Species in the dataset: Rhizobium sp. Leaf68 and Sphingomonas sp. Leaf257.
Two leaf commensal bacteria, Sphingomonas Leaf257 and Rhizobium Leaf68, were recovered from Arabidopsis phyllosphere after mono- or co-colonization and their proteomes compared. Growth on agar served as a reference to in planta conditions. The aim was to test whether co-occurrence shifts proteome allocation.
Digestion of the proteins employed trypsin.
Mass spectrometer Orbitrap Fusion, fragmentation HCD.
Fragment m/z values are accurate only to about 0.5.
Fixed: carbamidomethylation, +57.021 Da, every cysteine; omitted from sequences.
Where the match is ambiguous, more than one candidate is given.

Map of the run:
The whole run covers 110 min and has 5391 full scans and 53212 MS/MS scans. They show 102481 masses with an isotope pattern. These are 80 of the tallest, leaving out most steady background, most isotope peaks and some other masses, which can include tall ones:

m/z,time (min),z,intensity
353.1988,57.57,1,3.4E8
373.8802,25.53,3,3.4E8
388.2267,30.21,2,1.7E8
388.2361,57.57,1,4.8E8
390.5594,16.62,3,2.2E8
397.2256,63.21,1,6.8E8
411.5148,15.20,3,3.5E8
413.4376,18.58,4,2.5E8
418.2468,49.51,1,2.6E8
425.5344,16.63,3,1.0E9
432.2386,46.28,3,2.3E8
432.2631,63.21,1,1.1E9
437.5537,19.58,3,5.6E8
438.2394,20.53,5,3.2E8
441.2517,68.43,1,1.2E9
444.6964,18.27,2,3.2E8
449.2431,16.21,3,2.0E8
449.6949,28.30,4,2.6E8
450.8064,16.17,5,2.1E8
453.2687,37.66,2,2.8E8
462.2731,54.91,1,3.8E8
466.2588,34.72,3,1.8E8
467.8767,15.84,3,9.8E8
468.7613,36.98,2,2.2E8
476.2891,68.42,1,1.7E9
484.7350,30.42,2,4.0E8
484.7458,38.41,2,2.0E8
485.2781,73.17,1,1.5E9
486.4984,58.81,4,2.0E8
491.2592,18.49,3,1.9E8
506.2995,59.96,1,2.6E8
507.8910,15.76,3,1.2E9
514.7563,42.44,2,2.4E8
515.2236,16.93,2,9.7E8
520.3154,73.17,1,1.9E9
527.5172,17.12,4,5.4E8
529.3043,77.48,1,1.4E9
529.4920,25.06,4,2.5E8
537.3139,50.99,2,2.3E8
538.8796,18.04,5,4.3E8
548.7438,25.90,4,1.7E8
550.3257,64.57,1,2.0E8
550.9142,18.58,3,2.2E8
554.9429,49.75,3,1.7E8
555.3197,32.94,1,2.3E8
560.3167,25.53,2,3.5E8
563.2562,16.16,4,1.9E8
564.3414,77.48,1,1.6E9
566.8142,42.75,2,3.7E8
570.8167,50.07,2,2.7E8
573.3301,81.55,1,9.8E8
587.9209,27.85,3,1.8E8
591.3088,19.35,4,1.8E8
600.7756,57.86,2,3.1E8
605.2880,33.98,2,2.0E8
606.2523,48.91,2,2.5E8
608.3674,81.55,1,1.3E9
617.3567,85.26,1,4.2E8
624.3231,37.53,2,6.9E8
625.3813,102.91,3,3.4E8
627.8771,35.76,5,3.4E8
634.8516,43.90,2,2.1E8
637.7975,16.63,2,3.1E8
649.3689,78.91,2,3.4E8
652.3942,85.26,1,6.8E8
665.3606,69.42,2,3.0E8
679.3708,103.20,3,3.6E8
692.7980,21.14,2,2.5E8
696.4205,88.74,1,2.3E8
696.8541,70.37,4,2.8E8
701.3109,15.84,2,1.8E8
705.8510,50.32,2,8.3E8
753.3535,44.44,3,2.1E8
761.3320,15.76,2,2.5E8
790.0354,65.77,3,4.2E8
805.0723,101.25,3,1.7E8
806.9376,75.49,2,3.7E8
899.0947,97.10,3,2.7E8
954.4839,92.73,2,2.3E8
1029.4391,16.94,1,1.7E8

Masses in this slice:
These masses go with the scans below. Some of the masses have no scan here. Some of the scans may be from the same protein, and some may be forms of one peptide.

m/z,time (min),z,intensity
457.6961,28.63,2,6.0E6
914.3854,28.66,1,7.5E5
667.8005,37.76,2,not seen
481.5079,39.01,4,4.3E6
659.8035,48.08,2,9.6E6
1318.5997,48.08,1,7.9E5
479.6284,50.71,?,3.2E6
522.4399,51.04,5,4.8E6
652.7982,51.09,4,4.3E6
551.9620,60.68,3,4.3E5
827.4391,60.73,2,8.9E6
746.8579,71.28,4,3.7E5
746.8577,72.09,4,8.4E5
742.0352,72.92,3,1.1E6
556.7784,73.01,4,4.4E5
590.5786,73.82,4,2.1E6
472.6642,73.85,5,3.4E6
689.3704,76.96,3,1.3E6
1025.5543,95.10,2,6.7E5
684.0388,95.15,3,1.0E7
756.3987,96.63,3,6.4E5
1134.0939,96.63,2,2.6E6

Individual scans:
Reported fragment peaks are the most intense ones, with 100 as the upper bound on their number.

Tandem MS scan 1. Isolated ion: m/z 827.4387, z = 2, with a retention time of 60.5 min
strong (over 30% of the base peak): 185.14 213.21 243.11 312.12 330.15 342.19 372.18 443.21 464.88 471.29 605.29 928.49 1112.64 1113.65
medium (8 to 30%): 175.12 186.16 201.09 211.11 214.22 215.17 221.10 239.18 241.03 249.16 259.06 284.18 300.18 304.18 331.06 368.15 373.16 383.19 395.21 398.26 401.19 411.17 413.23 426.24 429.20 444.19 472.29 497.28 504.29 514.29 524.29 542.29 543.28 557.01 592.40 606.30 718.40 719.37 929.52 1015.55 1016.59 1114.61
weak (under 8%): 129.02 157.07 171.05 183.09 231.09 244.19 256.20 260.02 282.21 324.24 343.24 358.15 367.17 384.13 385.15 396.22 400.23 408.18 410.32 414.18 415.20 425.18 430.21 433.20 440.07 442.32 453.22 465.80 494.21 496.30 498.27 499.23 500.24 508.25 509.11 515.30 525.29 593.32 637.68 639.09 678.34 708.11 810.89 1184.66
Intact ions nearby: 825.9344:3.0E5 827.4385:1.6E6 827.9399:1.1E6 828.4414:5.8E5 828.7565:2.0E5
Candidate: VLEEAPSPIITAEER
Probability: 99%
Ions assigned: {"157.07": "y1-H2O", "175.12": "y1", "185.14": "a2", "213.21": "b2", "304.18": "y2", "324.24": "b3-H2O", "342.19": "b3", "433.20": "y3", "453.22": "b4-H2O", "464.88": "y8++", "471.29": "b4", "472.29": "b4 isotope", "504.29": "y4", "508.25": "y9++", "514.29": "a5", "524.29": "b5-H2O", "542.29": "b5", "543.28": "b5 isotope", "557.01": "y10++", "592.40": "y11++", "605.29": "y5", "606.30": "y5 isotope", "718.40": "y6", "719.37": "y6 isotope", "928.49": "y8", "1015.55": "y9", "1016.59": "y9 isotope", "1112.64": "y10", "1113.65": "y10 isotope"}

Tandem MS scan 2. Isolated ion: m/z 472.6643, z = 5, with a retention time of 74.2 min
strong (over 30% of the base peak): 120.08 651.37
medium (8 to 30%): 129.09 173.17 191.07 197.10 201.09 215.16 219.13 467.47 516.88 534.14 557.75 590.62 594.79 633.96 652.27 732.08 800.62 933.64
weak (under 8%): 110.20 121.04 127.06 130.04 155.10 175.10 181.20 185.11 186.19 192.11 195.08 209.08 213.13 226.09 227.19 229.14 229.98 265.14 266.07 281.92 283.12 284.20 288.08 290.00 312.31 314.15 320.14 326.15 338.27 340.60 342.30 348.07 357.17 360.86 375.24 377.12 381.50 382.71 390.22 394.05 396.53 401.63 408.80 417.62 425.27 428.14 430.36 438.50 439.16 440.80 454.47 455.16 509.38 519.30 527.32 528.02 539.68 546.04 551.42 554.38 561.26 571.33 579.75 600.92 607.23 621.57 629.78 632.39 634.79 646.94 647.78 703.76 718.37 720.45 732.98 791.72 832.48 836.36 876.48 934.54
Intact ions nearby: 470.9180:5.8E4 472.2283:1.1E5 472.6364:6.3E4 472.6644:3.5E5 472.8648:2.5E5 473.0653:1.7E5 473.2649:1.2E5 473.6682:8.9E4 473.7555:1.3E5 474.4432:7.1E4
Candidate: FAEIVEAHGLIFVGPKPEHIR
Probability: 85%
Alternatives: FAEIVEAHGIIFVGPKPEHIR (confidence 15%)
I/L variants: identical fragment masses.
Ions assigned (top candidate): {"120.08": "immonium F", "175.10": "y1", "191.07": "a2", "201.09": "b2-H2O", "219.13": "b2", "320.14": "a3", "348.07": "b3", "425.27": "y3", "467.47": "y8++", "516.88": "y9++", "534.14": "b10++ or y14+++", "554.38": "y4", "557.75": "y15+++", "590.62": "y10++", "633.96": "y17+++", "651.37": "y5", "652.27": "y5 isotope", "732.08": "y13++", "800.62": "y14++", "876.48": "y7", "933.64": "y8", "934.54": "y8 isotope"}

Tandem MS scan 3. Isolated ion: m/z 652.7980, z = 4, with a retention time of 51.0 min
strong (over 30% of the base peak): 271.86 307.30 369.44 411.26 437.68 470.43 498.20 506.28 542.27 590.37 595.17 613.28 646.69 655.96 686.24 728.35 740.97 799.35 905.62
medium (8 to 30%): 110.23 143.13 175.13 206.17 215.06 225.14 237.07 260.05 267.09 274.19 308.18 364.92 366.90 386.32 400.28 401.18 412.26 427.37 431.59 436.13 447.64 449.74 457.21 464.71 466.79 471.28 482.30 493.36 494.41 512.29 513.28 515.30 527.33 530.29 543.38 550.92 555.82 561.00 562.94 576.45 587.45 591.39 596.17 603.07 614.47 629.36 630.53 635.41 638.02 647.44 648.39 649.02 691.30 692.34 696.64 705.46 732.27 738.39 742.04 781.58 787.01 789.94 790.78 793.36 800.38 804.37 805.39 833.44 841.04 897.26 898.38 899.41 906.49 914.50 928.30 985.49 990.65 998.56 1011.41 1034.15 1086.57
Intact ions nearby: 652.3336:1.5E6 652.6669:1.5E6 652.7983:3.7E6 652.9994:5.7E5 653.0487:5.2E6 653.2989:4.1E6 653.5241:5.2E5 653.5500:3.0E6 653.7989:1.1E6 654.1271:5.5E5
Candidate: ACHEMGIETVAVHSTADADAMHVR
Probability: 99%
Ions assigned: {"175.13": "y1", "271.86": "y4++", "274.19": "y2", "307.30": "y5++", "400.28": "b7++ or y7++", "411.26": "y3", "412.26": "y3 isotope", "437.68": "y12+++", "498.20": "b4", "515.30": "b9++", "542.27": "y4", "543.38": "y4 isotope", "587.45": "y11++", "613.28": "y5", "614.47": "y5 isotope", "655.96": "y12++", "686.24": "b6", "705.46": "y13++", "728.35": "y6", "740.97": "y14++", "799.35": "y7 or b7", "841.04": "y16++", "905.62": "y17++ or b17++", "914.50": "y8", "928.30": "b8", "985.49": "y9", "990.65": "y19++", "998.56": "b19++", "1011.41": "b9-H2O", "1034.15": "b20++", "1086.57": "y10"}

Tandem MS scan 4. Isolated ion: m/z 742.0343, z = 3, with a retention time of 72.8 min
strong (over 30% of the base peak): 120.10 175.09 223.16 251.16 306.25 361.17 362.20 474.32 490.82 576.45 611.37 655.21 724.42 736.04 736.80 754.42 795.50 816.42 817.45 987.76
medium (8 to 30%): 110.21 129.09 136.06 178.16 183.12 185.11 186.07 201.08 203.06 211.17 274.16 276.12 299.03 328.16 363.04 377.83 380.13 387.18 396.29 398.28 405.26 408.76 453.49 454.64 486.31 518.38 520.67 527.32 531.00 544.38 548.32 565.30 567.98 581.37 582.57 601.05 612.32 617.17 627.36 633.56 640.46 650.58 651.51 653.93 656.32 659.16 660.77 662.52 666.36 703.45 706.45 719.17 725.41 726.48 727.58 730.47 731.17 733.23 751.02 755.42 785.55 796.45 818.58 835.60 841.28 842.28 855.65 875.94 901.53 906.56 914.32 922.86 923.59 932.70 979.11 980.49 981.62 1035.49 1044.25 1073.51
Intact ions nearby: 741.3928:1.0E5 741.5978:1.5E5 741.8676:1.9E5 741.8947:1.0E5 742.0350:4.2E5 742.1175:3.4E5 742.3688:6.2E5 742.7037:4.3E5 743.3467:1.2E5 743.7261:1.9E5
Candidate: HIEFQVFGDGNGQAIHLGER
Probability: 99%
Ions assigned: {"120.10": "immonium F", "175.09": "y1", "223.16": "a2", "251.16": "b2", "306.25": "y5++", "328.16": "b5++", "361.17": "y3", "377.83": "b6++", "380.13": "b3", "474.32": "y4", "527.32": "b4", "576.45": "y11++", "611.37": "y5", "612.32": "y5 isotope", "627.36": "a5", "651.51": "b12++", "655.21": "b5", "656.32": "b5 isotope", "662.52": "y13++", "706.45": "y6-H2O or b13-H2O++", "724.42": "y6", "725.41": "y6 isotope", "751.02": "b14++", "754.42": "b6", "755.42": "b6 isotope", "785.55": "y15++", "795.50": "y7", "796.45": "y7 isotope", "875.94": "b16++", "901.53": "b7", "923.59": "y8 or b17-H2O++", "932.70": "b17++", "980.49": "y9", "981.62": "y9 isotope", "987.76": "y18++", "1044.25": "y19++", "1073.51": "b9"}

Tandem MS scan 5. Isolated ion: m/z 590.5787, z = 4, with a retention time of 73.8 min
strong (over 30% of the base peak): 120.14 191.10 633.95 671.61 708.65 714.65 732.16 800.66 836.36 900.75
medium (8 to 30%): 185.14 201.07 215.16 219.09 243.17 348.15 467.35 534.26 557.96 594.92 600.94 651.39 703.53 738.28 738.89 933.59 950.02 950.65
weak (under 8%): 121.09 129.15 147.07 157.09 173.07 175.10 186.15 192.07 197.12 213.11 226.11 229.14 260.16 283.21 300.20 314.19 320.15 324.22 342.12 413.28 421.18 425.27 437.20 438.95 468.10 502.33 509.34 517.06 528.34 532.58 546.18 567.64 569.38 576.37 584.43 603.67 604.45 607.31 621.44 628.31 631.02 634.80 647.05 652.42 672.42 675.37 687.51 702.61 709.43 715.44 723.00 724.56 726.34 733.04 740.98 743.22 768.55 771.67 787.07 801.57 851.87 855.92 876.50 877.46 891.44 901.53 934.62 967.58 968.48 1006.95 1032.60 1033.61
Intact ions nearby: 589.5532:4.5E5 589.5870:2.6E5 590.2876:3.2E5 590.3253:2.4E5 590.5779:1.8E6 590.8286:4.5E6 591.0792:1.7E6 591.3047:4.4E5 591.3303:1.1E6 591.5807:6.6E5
Same neutral mass as scan 2, at another charge and at about the same time. The peaks in common include scan 2's y5, y7, y8, y8++, y13++, y14++, y15+++ and y17+++.
Candidate: FAEIVEAHGLIFVGPKPEHIR
Probability: 85%
Alternatives: FAEIVEAHGIIFVGPKPEHIR (confidence 15%)
I/L variants: identical fragment masses.
Ions assigned (top candidate): {"120.14": "immonium F", "175.10": "y1", "191.10": "a2", "201.07": "b2-H2O", "219.09": "b2", "320.15": "a3", "348.15": "b3", "425.27": "y3", "467.35": "y8++", "534.26": "b10++ or y14+++", "557.96": "y15+++", "600.94": "y16+++", "633.95": "y17+++", "651.39": "y5", "652.42": "y5 isotope", "671.61": "y18+++", "703.53": "y12++", "732.16": "y13++", "738.28": "y20+++", "800.66": "y14++", "836.36": "y15++", "876.50": "y7", "877.46": "y7 isotope", "900.75": "y16++", "933.59": "y8", "934.62": "y8 isotope", "950.02": "y17++", "1032.60": "y9", "1033.61": "y9 isotope"}

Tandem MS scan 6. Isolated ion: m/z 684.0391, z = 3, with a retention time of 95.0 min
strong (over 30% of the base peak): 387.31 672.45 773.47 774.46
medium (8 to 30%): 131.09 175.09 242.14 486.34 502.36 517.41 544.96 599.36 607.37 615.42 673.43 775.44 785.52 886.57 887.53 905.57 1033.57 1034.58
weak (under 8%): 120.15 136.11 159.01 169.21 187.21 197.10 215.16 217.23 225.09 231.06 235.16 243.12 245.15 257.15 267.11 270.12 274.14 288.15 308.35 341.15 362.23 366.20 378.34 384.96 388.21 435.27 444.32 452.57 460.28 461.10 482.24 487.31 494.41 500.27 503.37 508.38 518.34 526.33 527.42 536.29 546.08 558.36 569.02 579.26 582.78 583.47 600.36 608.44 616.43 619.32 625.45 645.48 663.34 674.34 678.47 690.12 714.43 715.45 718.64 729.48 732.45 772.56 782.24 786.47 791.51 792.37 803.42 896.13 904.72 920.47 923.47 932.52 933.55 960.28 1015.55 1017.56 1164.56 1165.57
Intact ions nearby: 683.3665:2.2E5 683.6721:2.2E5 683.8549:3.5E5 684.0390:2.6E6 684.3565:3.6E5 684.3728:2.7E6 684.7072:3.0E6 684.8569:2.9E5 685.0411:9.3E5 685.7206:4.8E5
Candidate: LQVEHPVTEMITGLDLVR
Probability: 99%
Ions assigned: {"175.09": "y1", "242.14": "b2", "257.15": "y2-NH3", "274.14": "y2", "387.31": "y3", "388.21": "y3 isotope", "502.36": "y4", "503.37": "y4 isotope", "517.41": "b9++", "582.78": "b10++", "607.37": "b5", "608.44": "b5 isotope", "615.42": "y5", "616.43": "y5 isotope", "672.45": "y6", "673.43": "y6 isotope", "773.47": "y7", "774.46": "y7 isotope", "785.52": "b7-H2O", "803.42": "b7", "886.57": "y8", "1017.56": "y9", "1033.57": "b9", "1034.58": "b9 isotope", "1164.56": "b10", "1165.57": "b10 isotope"}

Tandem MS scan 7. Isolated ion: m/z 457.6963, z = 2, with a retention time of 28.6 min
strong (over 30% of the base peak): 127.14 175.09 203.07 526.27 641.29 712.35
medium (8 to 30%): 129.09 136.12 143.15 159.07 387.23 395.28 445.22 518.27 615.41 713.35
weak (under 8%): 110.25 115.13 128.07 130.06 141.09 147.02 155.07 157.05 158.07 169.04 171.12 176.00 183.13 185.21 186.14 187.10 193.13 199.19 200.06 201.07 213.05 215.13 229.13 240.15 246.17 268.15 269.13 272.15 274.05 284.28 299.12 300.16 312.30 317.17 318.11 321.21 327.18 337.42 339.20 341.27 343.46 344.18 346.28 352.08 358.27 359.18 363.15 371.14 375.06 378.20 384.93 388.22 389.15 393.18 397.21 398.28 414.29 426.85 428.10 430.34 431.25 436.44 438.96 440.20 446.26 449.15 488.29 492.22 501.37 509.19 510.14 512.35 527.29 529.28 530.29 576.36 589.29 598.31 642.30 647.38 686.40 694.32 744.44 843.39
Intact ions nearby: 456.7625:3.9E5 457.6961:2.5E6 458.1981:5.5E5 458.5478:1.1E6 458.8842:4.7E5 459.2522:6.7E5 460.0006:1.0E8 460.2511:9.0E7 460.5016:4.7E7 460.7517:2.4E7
Candidate: AMADMGYR
Probability: 99%
Ions assigned: {"136.12": "immonium Y", "158.07": "y1-NH3", "175.09": "a2 or y1", "203.07": "b2", "246.17": "a3", "274.05": "b3", "371.14": "b4-H2O", "378.20": "y3-NH3", "395.28": "y3", "509.19": "y4-NH3", "510.14": "y4-NH3 isotope", "526.27": "y4", "527.29": "y4 isotope", "641.29": "y5", "642.30": "y5 isotope", "694.32": "y6-H2O", "712.35": "y6", "713.35": "y6 isotope", "843.39": "y7"}

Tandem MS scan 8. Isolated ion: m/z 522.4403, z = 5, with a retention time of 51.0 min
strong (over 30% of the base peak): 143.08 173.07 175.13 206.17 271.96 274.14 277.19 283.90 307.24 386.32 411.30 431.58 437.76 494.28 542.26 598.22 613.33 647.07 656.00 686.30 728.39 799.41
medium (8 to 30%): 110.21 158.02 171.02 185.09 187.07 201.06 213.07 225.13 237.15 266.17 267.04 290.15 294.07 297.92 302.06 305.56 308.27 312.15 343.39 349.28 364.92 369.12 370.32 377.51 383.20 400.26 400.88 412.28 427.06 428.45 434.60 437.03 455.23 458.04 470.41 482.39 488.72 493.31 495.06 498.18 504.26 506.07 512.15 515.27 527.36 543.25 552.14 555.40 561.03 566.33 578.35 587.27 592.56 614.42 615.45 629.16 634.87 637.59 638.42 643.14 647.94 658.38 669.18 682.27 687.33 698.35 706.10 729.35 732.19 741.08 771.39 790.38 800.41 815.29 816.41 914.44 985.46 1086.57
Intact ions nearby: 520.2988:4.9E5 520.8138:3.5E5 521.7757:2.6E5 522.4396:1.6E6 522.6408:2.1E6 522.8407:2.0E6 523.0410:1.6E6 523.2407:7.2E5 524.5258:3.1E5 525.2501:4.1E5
The same neutral mass as scan 3, at another charge and at about the same time. Shared peaks include that scan's y5++, y6, y8, y9, y10, y12++, y12+++ and y14++.
Candidate: ACHEMGIETVAVHSTADADAMHVR
Probability: 99%
Ions assigned: {"110.21": "immonium H", "175.13": "y1", "185.09": "b3++", "206.17": "y3++", "271.96": "y4++", "274.14": "y2", "307.24": "y5++", "369.12": "b3", "400.26": "b7++ or y7++", "411.30": "y3", "412.28": "y3 isotope", "437.76": "y12+++", "494.28": "y14+++", "498.18": "b4", "515.27": "b9++", "542.26": "y4", "543.25": "y4 isotope", "613.33": "y5", "614.42": "y5 isotope", "629.16": "b5", "656.00": "y12++", "686.30": "b6", "687.33": "b6 isotope", "728.39": "y6", "729.35": "y6 isotope", "741.08": "y14++", "771.39": "a7", "790.38": "y15++", "799.41": "y7", "800.41": "y7 isotope", "914.44": "y8", "985.46": "y9", "1086.57": "y10"}

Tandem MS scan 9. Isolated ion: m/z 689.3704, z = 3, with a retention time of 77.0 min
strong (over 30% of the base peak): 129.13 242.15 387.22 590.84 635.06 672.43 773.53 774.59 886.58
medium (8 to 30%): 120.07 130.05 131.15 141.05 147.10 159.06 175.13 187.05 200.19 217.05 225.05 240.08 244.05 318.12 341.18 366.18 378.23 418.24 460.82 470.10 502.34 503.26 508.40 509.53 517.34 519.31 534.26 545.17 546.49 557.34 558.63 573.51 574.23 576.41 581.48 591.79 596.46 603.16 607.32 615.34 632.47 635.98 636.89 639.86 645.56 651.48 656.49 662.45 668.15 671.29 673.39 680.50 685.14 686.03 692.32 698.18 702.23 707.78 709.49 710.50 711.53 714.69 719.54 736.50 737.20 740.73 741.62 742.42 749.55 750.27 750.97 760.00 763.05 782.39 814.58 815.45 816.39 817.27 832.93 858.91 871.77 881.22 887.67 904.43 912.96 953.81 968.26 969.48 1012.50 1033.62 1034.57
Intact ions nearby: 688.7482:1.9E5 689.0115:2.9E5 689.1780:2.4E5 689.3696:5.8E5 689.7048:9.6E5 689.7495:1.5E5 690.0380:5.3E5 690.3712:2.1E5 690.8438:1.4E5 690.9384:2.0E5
Compared with scan 6, the neutral mass is about 15.99 Da heavier. Recurring here: that scan's b5, y1, y3, y4, y5, y6, y7 and y8. Moved by the same mass, divided by the ion's charge: that scan's b10++ to 590.84.
Candidate: LQVEHPVTEM[Oxidation]ITGLDLVR
Probability: 99%
Ions assigned: {"175.13": "y1", "242.15": "b2", "341.18": "b3", "387.22": "y3", "502.34": "y4", "503.26": "y4 isotope", "517.34": "y9++ or b9++", "590.84": "b10++", "607.32": "b5", "615.34": "y5", "632.47": "y11++", "672.43": "y6", "673.39": "y6 isotope", "773.53": "y7", "774.59": "y7 isotope", "886.58": "y8", "887.67": "y8 isotope", "912.96": "y16++", "1033.62": "y9 or b9"}

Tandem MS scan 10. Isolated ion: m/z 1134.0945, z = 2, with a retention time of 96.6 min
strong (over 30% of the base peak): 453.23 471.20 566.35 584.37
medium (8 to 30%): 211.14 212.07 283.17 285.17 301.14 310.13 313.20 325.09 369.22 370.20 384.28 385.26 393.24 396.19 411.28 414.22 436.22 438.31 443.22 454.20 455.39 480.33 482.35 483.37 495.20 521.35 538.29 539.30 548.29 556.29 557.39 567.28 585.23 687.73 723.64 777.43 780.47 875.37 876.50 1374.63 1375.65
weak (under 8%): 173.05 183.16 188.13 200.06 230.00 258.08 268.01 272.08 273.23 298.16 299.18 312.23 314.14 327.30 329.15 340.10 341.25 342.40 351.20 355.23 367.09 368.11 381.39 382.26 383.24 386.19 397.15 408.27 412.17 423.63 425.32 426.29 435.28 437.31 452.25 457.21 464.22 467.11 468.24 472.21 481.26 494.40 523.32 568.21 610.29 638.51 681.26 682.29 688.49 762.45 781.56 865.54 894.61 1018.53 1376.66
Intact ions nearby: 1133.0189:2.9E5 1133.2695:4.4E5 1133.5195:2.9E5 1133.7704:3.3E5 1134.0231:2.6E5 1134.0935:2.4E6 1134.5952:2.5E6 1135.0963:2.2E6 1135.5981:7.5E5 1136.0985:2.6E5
Candidate: TAGALGLPLVPGSDGAISDVEEAK
Probability: 85%
Ions assigned: {"173.05": "b2", "200.06": "y2-H2O", "230.00": "b3", "283.17": "b4-H2O", "301.14": "b4", "329.15": "y3-H2O", "396.19": "b5-H2O", "397.15": "b5-H2O isotope", "414.22": "b5", "443.22": "a6", "453.23": "b6-H2O", "454.20": "b6-H2O isotope", "471.20": "b6", "472.21": "b6 isotope", "556.29": "a7", "566.35": "b7-H2O", "567.28": "b7-H2O isotope", "584.37": "b7", "585.23": "b7 isotope", "681.26": "b8", "682.29": "b8 isotope", "687.73": "y14++", "777.43": "y7", "865.54": "a10", "875.37": "b10-H2O", "1018.53": "y10", "1374.63": "y14"}

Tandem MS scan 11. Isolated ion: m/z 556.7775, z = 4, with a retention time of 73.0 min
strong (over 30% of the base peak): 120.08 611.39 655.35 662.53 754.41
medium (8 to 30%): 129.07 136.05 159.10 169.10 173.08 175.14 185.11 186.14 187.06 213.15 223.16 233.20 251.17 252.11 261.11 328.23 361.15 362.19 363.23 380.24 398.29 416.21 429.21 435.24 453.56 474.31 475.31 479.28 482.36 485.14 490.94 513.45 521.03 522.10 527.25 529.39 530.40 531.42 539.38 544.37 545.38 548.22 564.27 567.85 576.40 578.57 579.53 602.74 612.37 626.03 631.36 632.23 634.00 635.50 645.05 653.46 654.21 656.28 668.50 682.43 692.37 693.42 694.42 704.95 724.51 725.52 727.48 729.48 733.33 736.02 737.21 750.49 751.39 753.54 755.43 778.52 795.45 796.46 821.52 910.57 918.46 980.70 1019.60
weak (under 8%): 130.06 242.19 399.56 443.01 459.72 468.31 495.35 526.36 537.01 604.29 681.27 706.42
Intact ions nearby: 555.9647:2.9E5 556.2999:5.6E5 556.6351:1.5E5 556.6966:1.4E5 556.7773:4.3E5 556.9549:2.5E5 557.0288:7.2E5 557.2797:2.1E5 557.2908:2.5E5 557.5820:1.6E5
The same neutral mass as scan 4, at another charge and at about the same time. Shared peaks include that scan's y3, y4, y5, y6, y7, y9, y11++ and y13++.
Candidate: HIEFQVFGDGNGQAIHLGER
Probability: 99%
Ions assigned: {"120.08": "immonium F", "175.14": "y1", "223.16": "a2", "233.20": "b2-H2O", "251.17": "b2", "328.23": "b5++", "361.15": "y3", "380.24": "b3", "474.31": "y4", "475.31": "y4 isotope", "527.25": "b4", "576.40": "y11++", "611.39": "y5", "612.37": "y5 isotope", "634.00": "y12++", "655.35": "b5", "656.28": "b5 isotope", "662.53": "y13++", "724.51": "y6", "736.02": "y14++", "754.41": "b6", "755.43": "b6 isotope", "795.45": "y7", "796.46": "y7 isotope", "980.70": "y9"}

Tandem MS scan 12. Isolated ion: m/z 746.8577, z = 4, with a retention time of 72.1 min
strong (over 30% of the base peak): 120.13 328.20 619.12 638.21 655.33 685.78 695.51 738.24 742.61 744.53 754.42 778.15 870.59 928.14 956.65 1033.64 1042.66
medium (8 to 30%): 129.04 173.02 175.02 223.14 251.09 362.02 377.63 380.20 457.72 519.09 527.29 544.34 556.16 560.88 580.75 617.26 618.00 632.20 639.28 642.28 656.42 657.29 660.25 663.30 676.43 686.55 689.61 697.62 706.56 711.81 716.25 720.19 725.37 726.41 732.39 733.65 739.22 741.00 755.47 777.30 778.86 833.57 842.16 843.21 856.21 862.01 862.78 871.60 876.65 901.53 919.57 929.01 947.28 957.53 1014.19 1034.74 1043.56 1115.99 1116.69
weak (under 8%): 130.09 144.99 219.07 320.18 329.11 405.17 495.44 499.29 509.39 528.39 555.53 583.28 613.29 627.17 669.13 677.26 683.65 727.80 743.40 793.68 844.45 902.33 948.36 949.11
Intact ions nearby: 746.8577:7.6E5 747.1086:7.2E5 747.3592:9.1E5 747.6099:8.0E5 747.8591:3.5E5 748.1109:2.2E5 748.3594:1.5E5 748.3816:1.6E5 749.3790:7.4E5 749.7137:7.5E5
Relative to scan 4, this peptide measures about 760.32 Da heavier. Recurring here: scan 4's b3, b4, b5, b5++, b6, b6++, b7 and y1. Moved by the same mass, divided by the ion's charge: scan 4's y11++ to 956.65 (y17++ here), y13++ to 1042.66 (y19++ here).
Candidate: HIEFQVFGDGN[Deamidated]GQAIHLGERDCSLQR
Probability: 95%
Ions assigned: {"120.13": "immonium F", "175.02": "y1", "223.14": "a2", "251.09": "b2", "328.20": "b5++", "377.63": "b6++", "380.20": "b3", "499.29": "a4", "519.09": "y13+++", "527.29": "b4", "528.39": "b4 isotope", "560.88": "y9++", "619.12": "y16+++", "638.21": "y17+++ or b5-NH3", "655.33": "b5", "656.42": "b5 isotope", "663.30": "y5", "685.78": "y11++", "695.51": "y19+++", "716.25": "b13++", "744.53": "y20+++", "754.42": "b6", "755.47": "b6 isotope", "778.15": "y13++ or y6", "842.16": "y14++", "870.59": "y15++", "876.65": "b16++", "901.53": "b7", "928.14": "y16++", "956.65": "y17++", "1014.19": "y18++", "1042.66": "y19++", "1115.99": "y20++"}

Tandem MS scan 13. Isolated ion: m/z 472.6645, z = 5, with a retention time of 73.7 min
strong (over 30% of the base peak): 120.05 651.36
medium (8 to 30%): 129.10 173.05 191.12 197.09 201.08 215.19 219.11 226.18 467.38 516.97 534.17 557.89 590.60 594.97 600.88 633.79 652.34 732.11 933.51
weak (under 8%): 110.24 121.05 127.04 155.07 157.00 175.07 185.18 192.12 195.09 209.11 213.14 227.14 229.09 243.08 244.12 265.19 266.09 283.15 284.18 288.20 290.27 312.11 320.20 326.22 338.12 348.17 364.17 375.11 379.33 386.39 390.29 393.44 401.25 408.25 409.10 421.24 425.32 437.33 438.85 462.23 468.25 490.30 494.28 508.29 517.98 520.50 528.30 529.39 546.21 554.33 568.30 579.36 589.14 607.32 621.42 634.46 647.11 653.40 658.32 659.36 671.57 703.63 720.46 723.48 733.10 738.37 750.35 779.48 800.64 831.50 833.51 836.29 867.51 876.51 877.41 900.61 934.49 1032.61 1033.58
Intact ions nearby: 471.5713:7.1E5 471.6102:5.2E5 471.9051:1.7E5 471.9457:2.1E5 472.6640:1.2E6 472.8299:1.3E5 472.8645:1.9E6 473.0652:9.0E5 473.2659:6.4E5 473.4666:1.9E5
Same neutral mass as scan 5, at another charge and at about the same time. Recurring here: scan 5's y9, y12++, y13++, y14++, y15+++, y16++, y16+++ and y17+++.
Candidate: FAEIVEAHGLIFVGPKPEHIR
Probability: 85%
Alternatives: FAEIVEAHGIIFVGPKPEHIR (confidence 15%)
I/L variants: identical fragment masses.
Ions assigned (top candidate): {"120.05": "immonium F", "175.07": "y1", "191.12": "a2", "201.08": "b2-H2O", "219.11": "b2", "288.20": "y2", "320.20": "a3", "348.17": "b3", "425.32": "y3", "467.38": "y8++", "516.97": "y9++", "534.17": "y14+++ or b10++", "557.89": "y15+++", "590.60": "y10++", "600.88": "y16+++", "633.79": "y17+++", "647.11": "y11++", "651.36": "y5", "652.34": "y5 isotope", "703.63": "y12++", "732.11": "y13++", "779.48": "y6", "800.64": "y14++", "876.51": "y7", "877.41": "y7 isotope", "900.61": "y16++", "933.51": "y8", "934.49": "y8 isotope", "1032.61": "y9"}

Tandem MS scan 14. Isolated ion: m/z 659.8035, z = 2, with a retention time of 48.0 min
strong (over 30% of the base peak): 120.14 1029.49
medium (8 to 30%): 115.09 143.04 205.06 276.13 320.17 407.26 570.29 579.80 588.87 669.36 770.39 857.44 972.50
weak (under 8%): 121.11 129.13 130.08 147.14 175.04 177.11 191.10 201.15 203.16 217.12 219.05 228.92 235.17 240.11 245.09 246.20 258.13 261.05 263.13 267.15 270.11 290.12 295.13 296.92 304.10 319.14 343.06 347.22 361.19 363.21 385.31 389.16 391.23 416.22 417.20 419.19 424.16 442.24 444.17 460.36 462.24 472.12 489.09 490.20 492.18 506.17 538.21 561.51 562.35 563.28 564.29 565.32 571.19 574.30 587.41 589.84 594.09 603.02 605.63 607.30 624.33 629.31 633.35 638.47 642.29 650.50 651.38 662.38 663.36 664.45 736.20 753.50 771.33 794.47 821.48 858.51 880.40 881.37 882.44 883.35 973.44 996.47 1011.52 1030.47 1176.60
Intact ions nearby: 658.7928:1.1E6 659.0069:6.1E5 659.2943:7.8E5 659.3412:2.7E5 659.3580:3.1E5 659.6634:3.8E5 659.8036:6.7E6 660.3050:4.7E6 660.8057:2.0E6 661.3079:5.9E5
Candidate: AAFGDSTVYMEK
Probability: 99%
Ions assigned: {"115.09": "a2", "120.14": "immonium F", "129.13": "y1-H2O", "143.04": "b2", "147.14": "y1", "258.13": "y2-H2O", "276.13": "y2", "290.12": "b3", "347.22": "b4", "407.26": "y3", "570.29": "y4", "571.19": "y4 isotope", "579.80": "y10-H2O++", "588.87": "y10++", "669.36": "y5", "770.39": "y6", "771.33": "y6 isotope", "857.44": "y7", "858.51": "y7 isotope", "972.50": "y8", "973.44": "y8 isotope", "1011.52": "y9-H2O", "1029.49": "y9", "1030.47": "y9 isotope", "1176.60": "y10"}

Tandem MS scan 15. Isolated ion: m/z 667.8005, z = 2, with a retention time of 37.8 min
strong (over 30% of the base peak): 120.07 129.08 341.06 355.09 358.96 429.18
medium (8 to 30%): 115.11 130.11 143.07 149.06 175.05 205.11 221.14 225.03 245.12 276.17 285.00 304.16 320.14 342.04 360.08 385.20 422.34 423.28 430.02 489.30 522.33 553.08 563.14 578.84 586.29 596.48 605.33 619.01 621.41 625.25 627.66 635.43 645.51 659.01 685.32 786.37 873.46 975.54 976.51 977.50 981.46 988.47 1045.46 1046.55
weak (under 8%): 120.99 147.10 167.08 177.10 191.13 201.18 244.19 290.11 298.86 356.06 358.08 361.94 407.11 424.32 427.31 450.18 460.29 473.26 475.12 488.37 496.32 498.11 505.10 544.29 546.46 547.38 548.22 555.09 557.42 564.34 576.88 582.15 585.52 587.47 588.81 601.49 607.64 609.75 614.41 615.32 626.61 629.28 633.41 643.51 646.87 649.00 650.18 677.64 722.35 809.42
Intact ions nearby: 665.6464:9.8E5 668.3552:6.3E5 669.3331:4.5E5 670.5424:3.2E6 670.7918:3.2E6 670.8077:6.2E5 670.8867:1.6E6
Against scan 14, the neutral mass is about 15.99 Da heavier. Shared peaks include that scan's b2, b3, y1 and y2. Moved by the same mass: that scan's y3 to 423.28, y4 to 586.29, y5 to 685.32, y6 to 786.37, y7 to 873.46.
Candidate: AAFGDSTVYM[Oxidation]EK
Probability: 99%
Ions assigned: {"115.11": "a2", "120.07": "immonium F", "129.08": "y1-H2O", "143.07": "b2", "147.10": "y1", "276.17": "y2", "290.11": "b3", "423.28": "y3", "424.32": "y3 isotope", "586.29": "y4", "587.47": "y4 isotope", "659.01": "p-H2O++", "685.32": "y5", "786.37": "y6", "873.46": "y7", "988.47": "y8", "1045.46": "y9", "1046.55": "y9 isotope"}

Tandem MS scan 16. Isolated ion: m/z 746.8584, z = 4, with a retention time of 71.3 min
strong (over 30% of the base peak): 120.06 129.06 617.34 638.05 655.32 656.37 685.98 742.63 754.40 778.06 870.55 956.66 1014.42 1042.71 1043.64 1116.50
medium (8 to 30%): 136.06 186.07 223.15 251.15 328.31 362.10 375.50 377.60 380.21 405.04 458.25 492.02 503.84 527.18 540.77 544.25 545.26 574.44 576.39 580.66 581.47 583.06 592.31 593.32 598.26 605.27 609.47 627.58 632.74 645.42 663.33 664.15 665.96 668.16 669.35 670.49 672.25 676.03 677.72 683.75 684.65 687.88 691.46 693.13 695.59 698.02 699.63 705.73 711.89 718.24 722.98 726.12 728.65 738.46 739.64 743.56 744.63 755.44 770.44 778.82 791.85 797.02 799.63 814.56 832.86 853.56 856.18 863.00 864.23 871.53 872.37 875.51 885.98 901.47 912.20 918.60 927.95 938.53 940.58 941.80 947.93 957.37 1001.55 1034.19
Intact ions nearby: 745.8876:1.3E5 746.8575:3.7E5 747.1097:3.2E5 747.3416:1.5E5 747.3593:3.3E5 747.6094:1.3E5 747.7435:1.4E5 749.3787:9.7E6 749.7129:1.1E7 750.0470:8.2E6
Same precursor as scan 12. Recurring here: scan 12's b7, y5, y11++, y15++, y16++, y17++, y18++ and y19++.
Candidate: HIEFQVFGDGN[Deamidated]GQAIHLGERDCSLQR
Probability: 85%
Ions assigned: {"120.06": "immonium F", "223.15": "a2", "251.15": "b2", "328.31": "b5++", "380.21": "b3", "527.18": "b4", "617.34": "y10++", "638.05": "y17+++", "655.32": "b5", "656.37": "b5 isotope", "663.33": "y5", "685.98": "y11++", "754.40": "b6", "755.44": "b6 isotope", "778.06": "y13++", "870.55": "y15++", "901.47": "b7", "927.95": "y16++", "956.66": "y17++", "1014.42": "y18++", "1042.71": "y19++", "1116.50": "y20++"}

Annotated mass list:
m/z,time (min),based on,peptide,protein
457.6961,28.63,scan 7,AMADMGYR,accC
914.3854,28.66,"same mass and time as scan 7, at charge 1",AMADMGYR,accC
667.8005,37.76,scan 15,AAFGDSTVYM[Oxidation]EK,accC
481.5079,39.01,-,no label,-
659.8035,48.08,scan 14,AAFGDSTVYMEK,accC
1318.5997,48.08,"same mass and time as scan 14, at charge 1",AAFGDSTVYMEK,accC
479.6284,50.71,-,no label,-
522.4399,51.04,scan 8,ACHEMGIETVAVHSTADADAMHVR,accC
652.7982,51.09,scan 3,ACHEMGIETVAVHSTADADAMHVR,accC
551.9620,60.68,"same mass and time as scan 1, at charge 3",VLEEAPSPIITAEER,accC
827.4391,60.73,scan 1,VLEEAPSPIITAEER,accC
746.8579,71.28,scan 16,HIEFQVFGDGN[Deamidated]GQAIHLGERDCSLQR,accC
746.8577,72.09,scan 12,HIEFQVFGDGN[Deamidated]GQAIHLGERDCSLQR,accC
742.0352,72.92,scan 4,HIEFQVFGDGNGQAIHLGER,accC
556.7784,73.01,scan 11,HIEFQVFGDGNGQAIHLGER,accC
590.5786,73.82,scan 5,FAEIVEAHGLIFVGPKPEHIR,accC
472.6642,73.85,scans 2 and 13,FAEIVEAHGLIFVGPKPEHIR,accC
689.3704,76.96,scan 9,LQVEHPVTEM[Oxidation]ITGLDLVR,accC
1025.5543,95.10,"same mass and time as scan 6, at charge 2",LQVEHPVTEMITGLDLVR,accC
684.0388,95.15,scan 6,LQVEHPVTEMITGLDLVR,accC
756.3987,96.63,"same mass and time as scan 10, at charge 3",TAGALGLPLVPGSDGAISDVEEAK,a variant or close relative of accC
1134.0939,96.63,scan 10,TAGALGLPLVPGSDGAISDVEEAK,a variant or close relative of accC

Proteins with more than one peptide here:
- Scans 1, 2, 3, 4, 5, 6, 7, 8, 9, 10, 11, 12, 13, 14, 15 and 16: 9 peptides of Biotin carboxylase (accC, A0ABU5LT85, Sphingomonas sanguinis) or of its close relatives.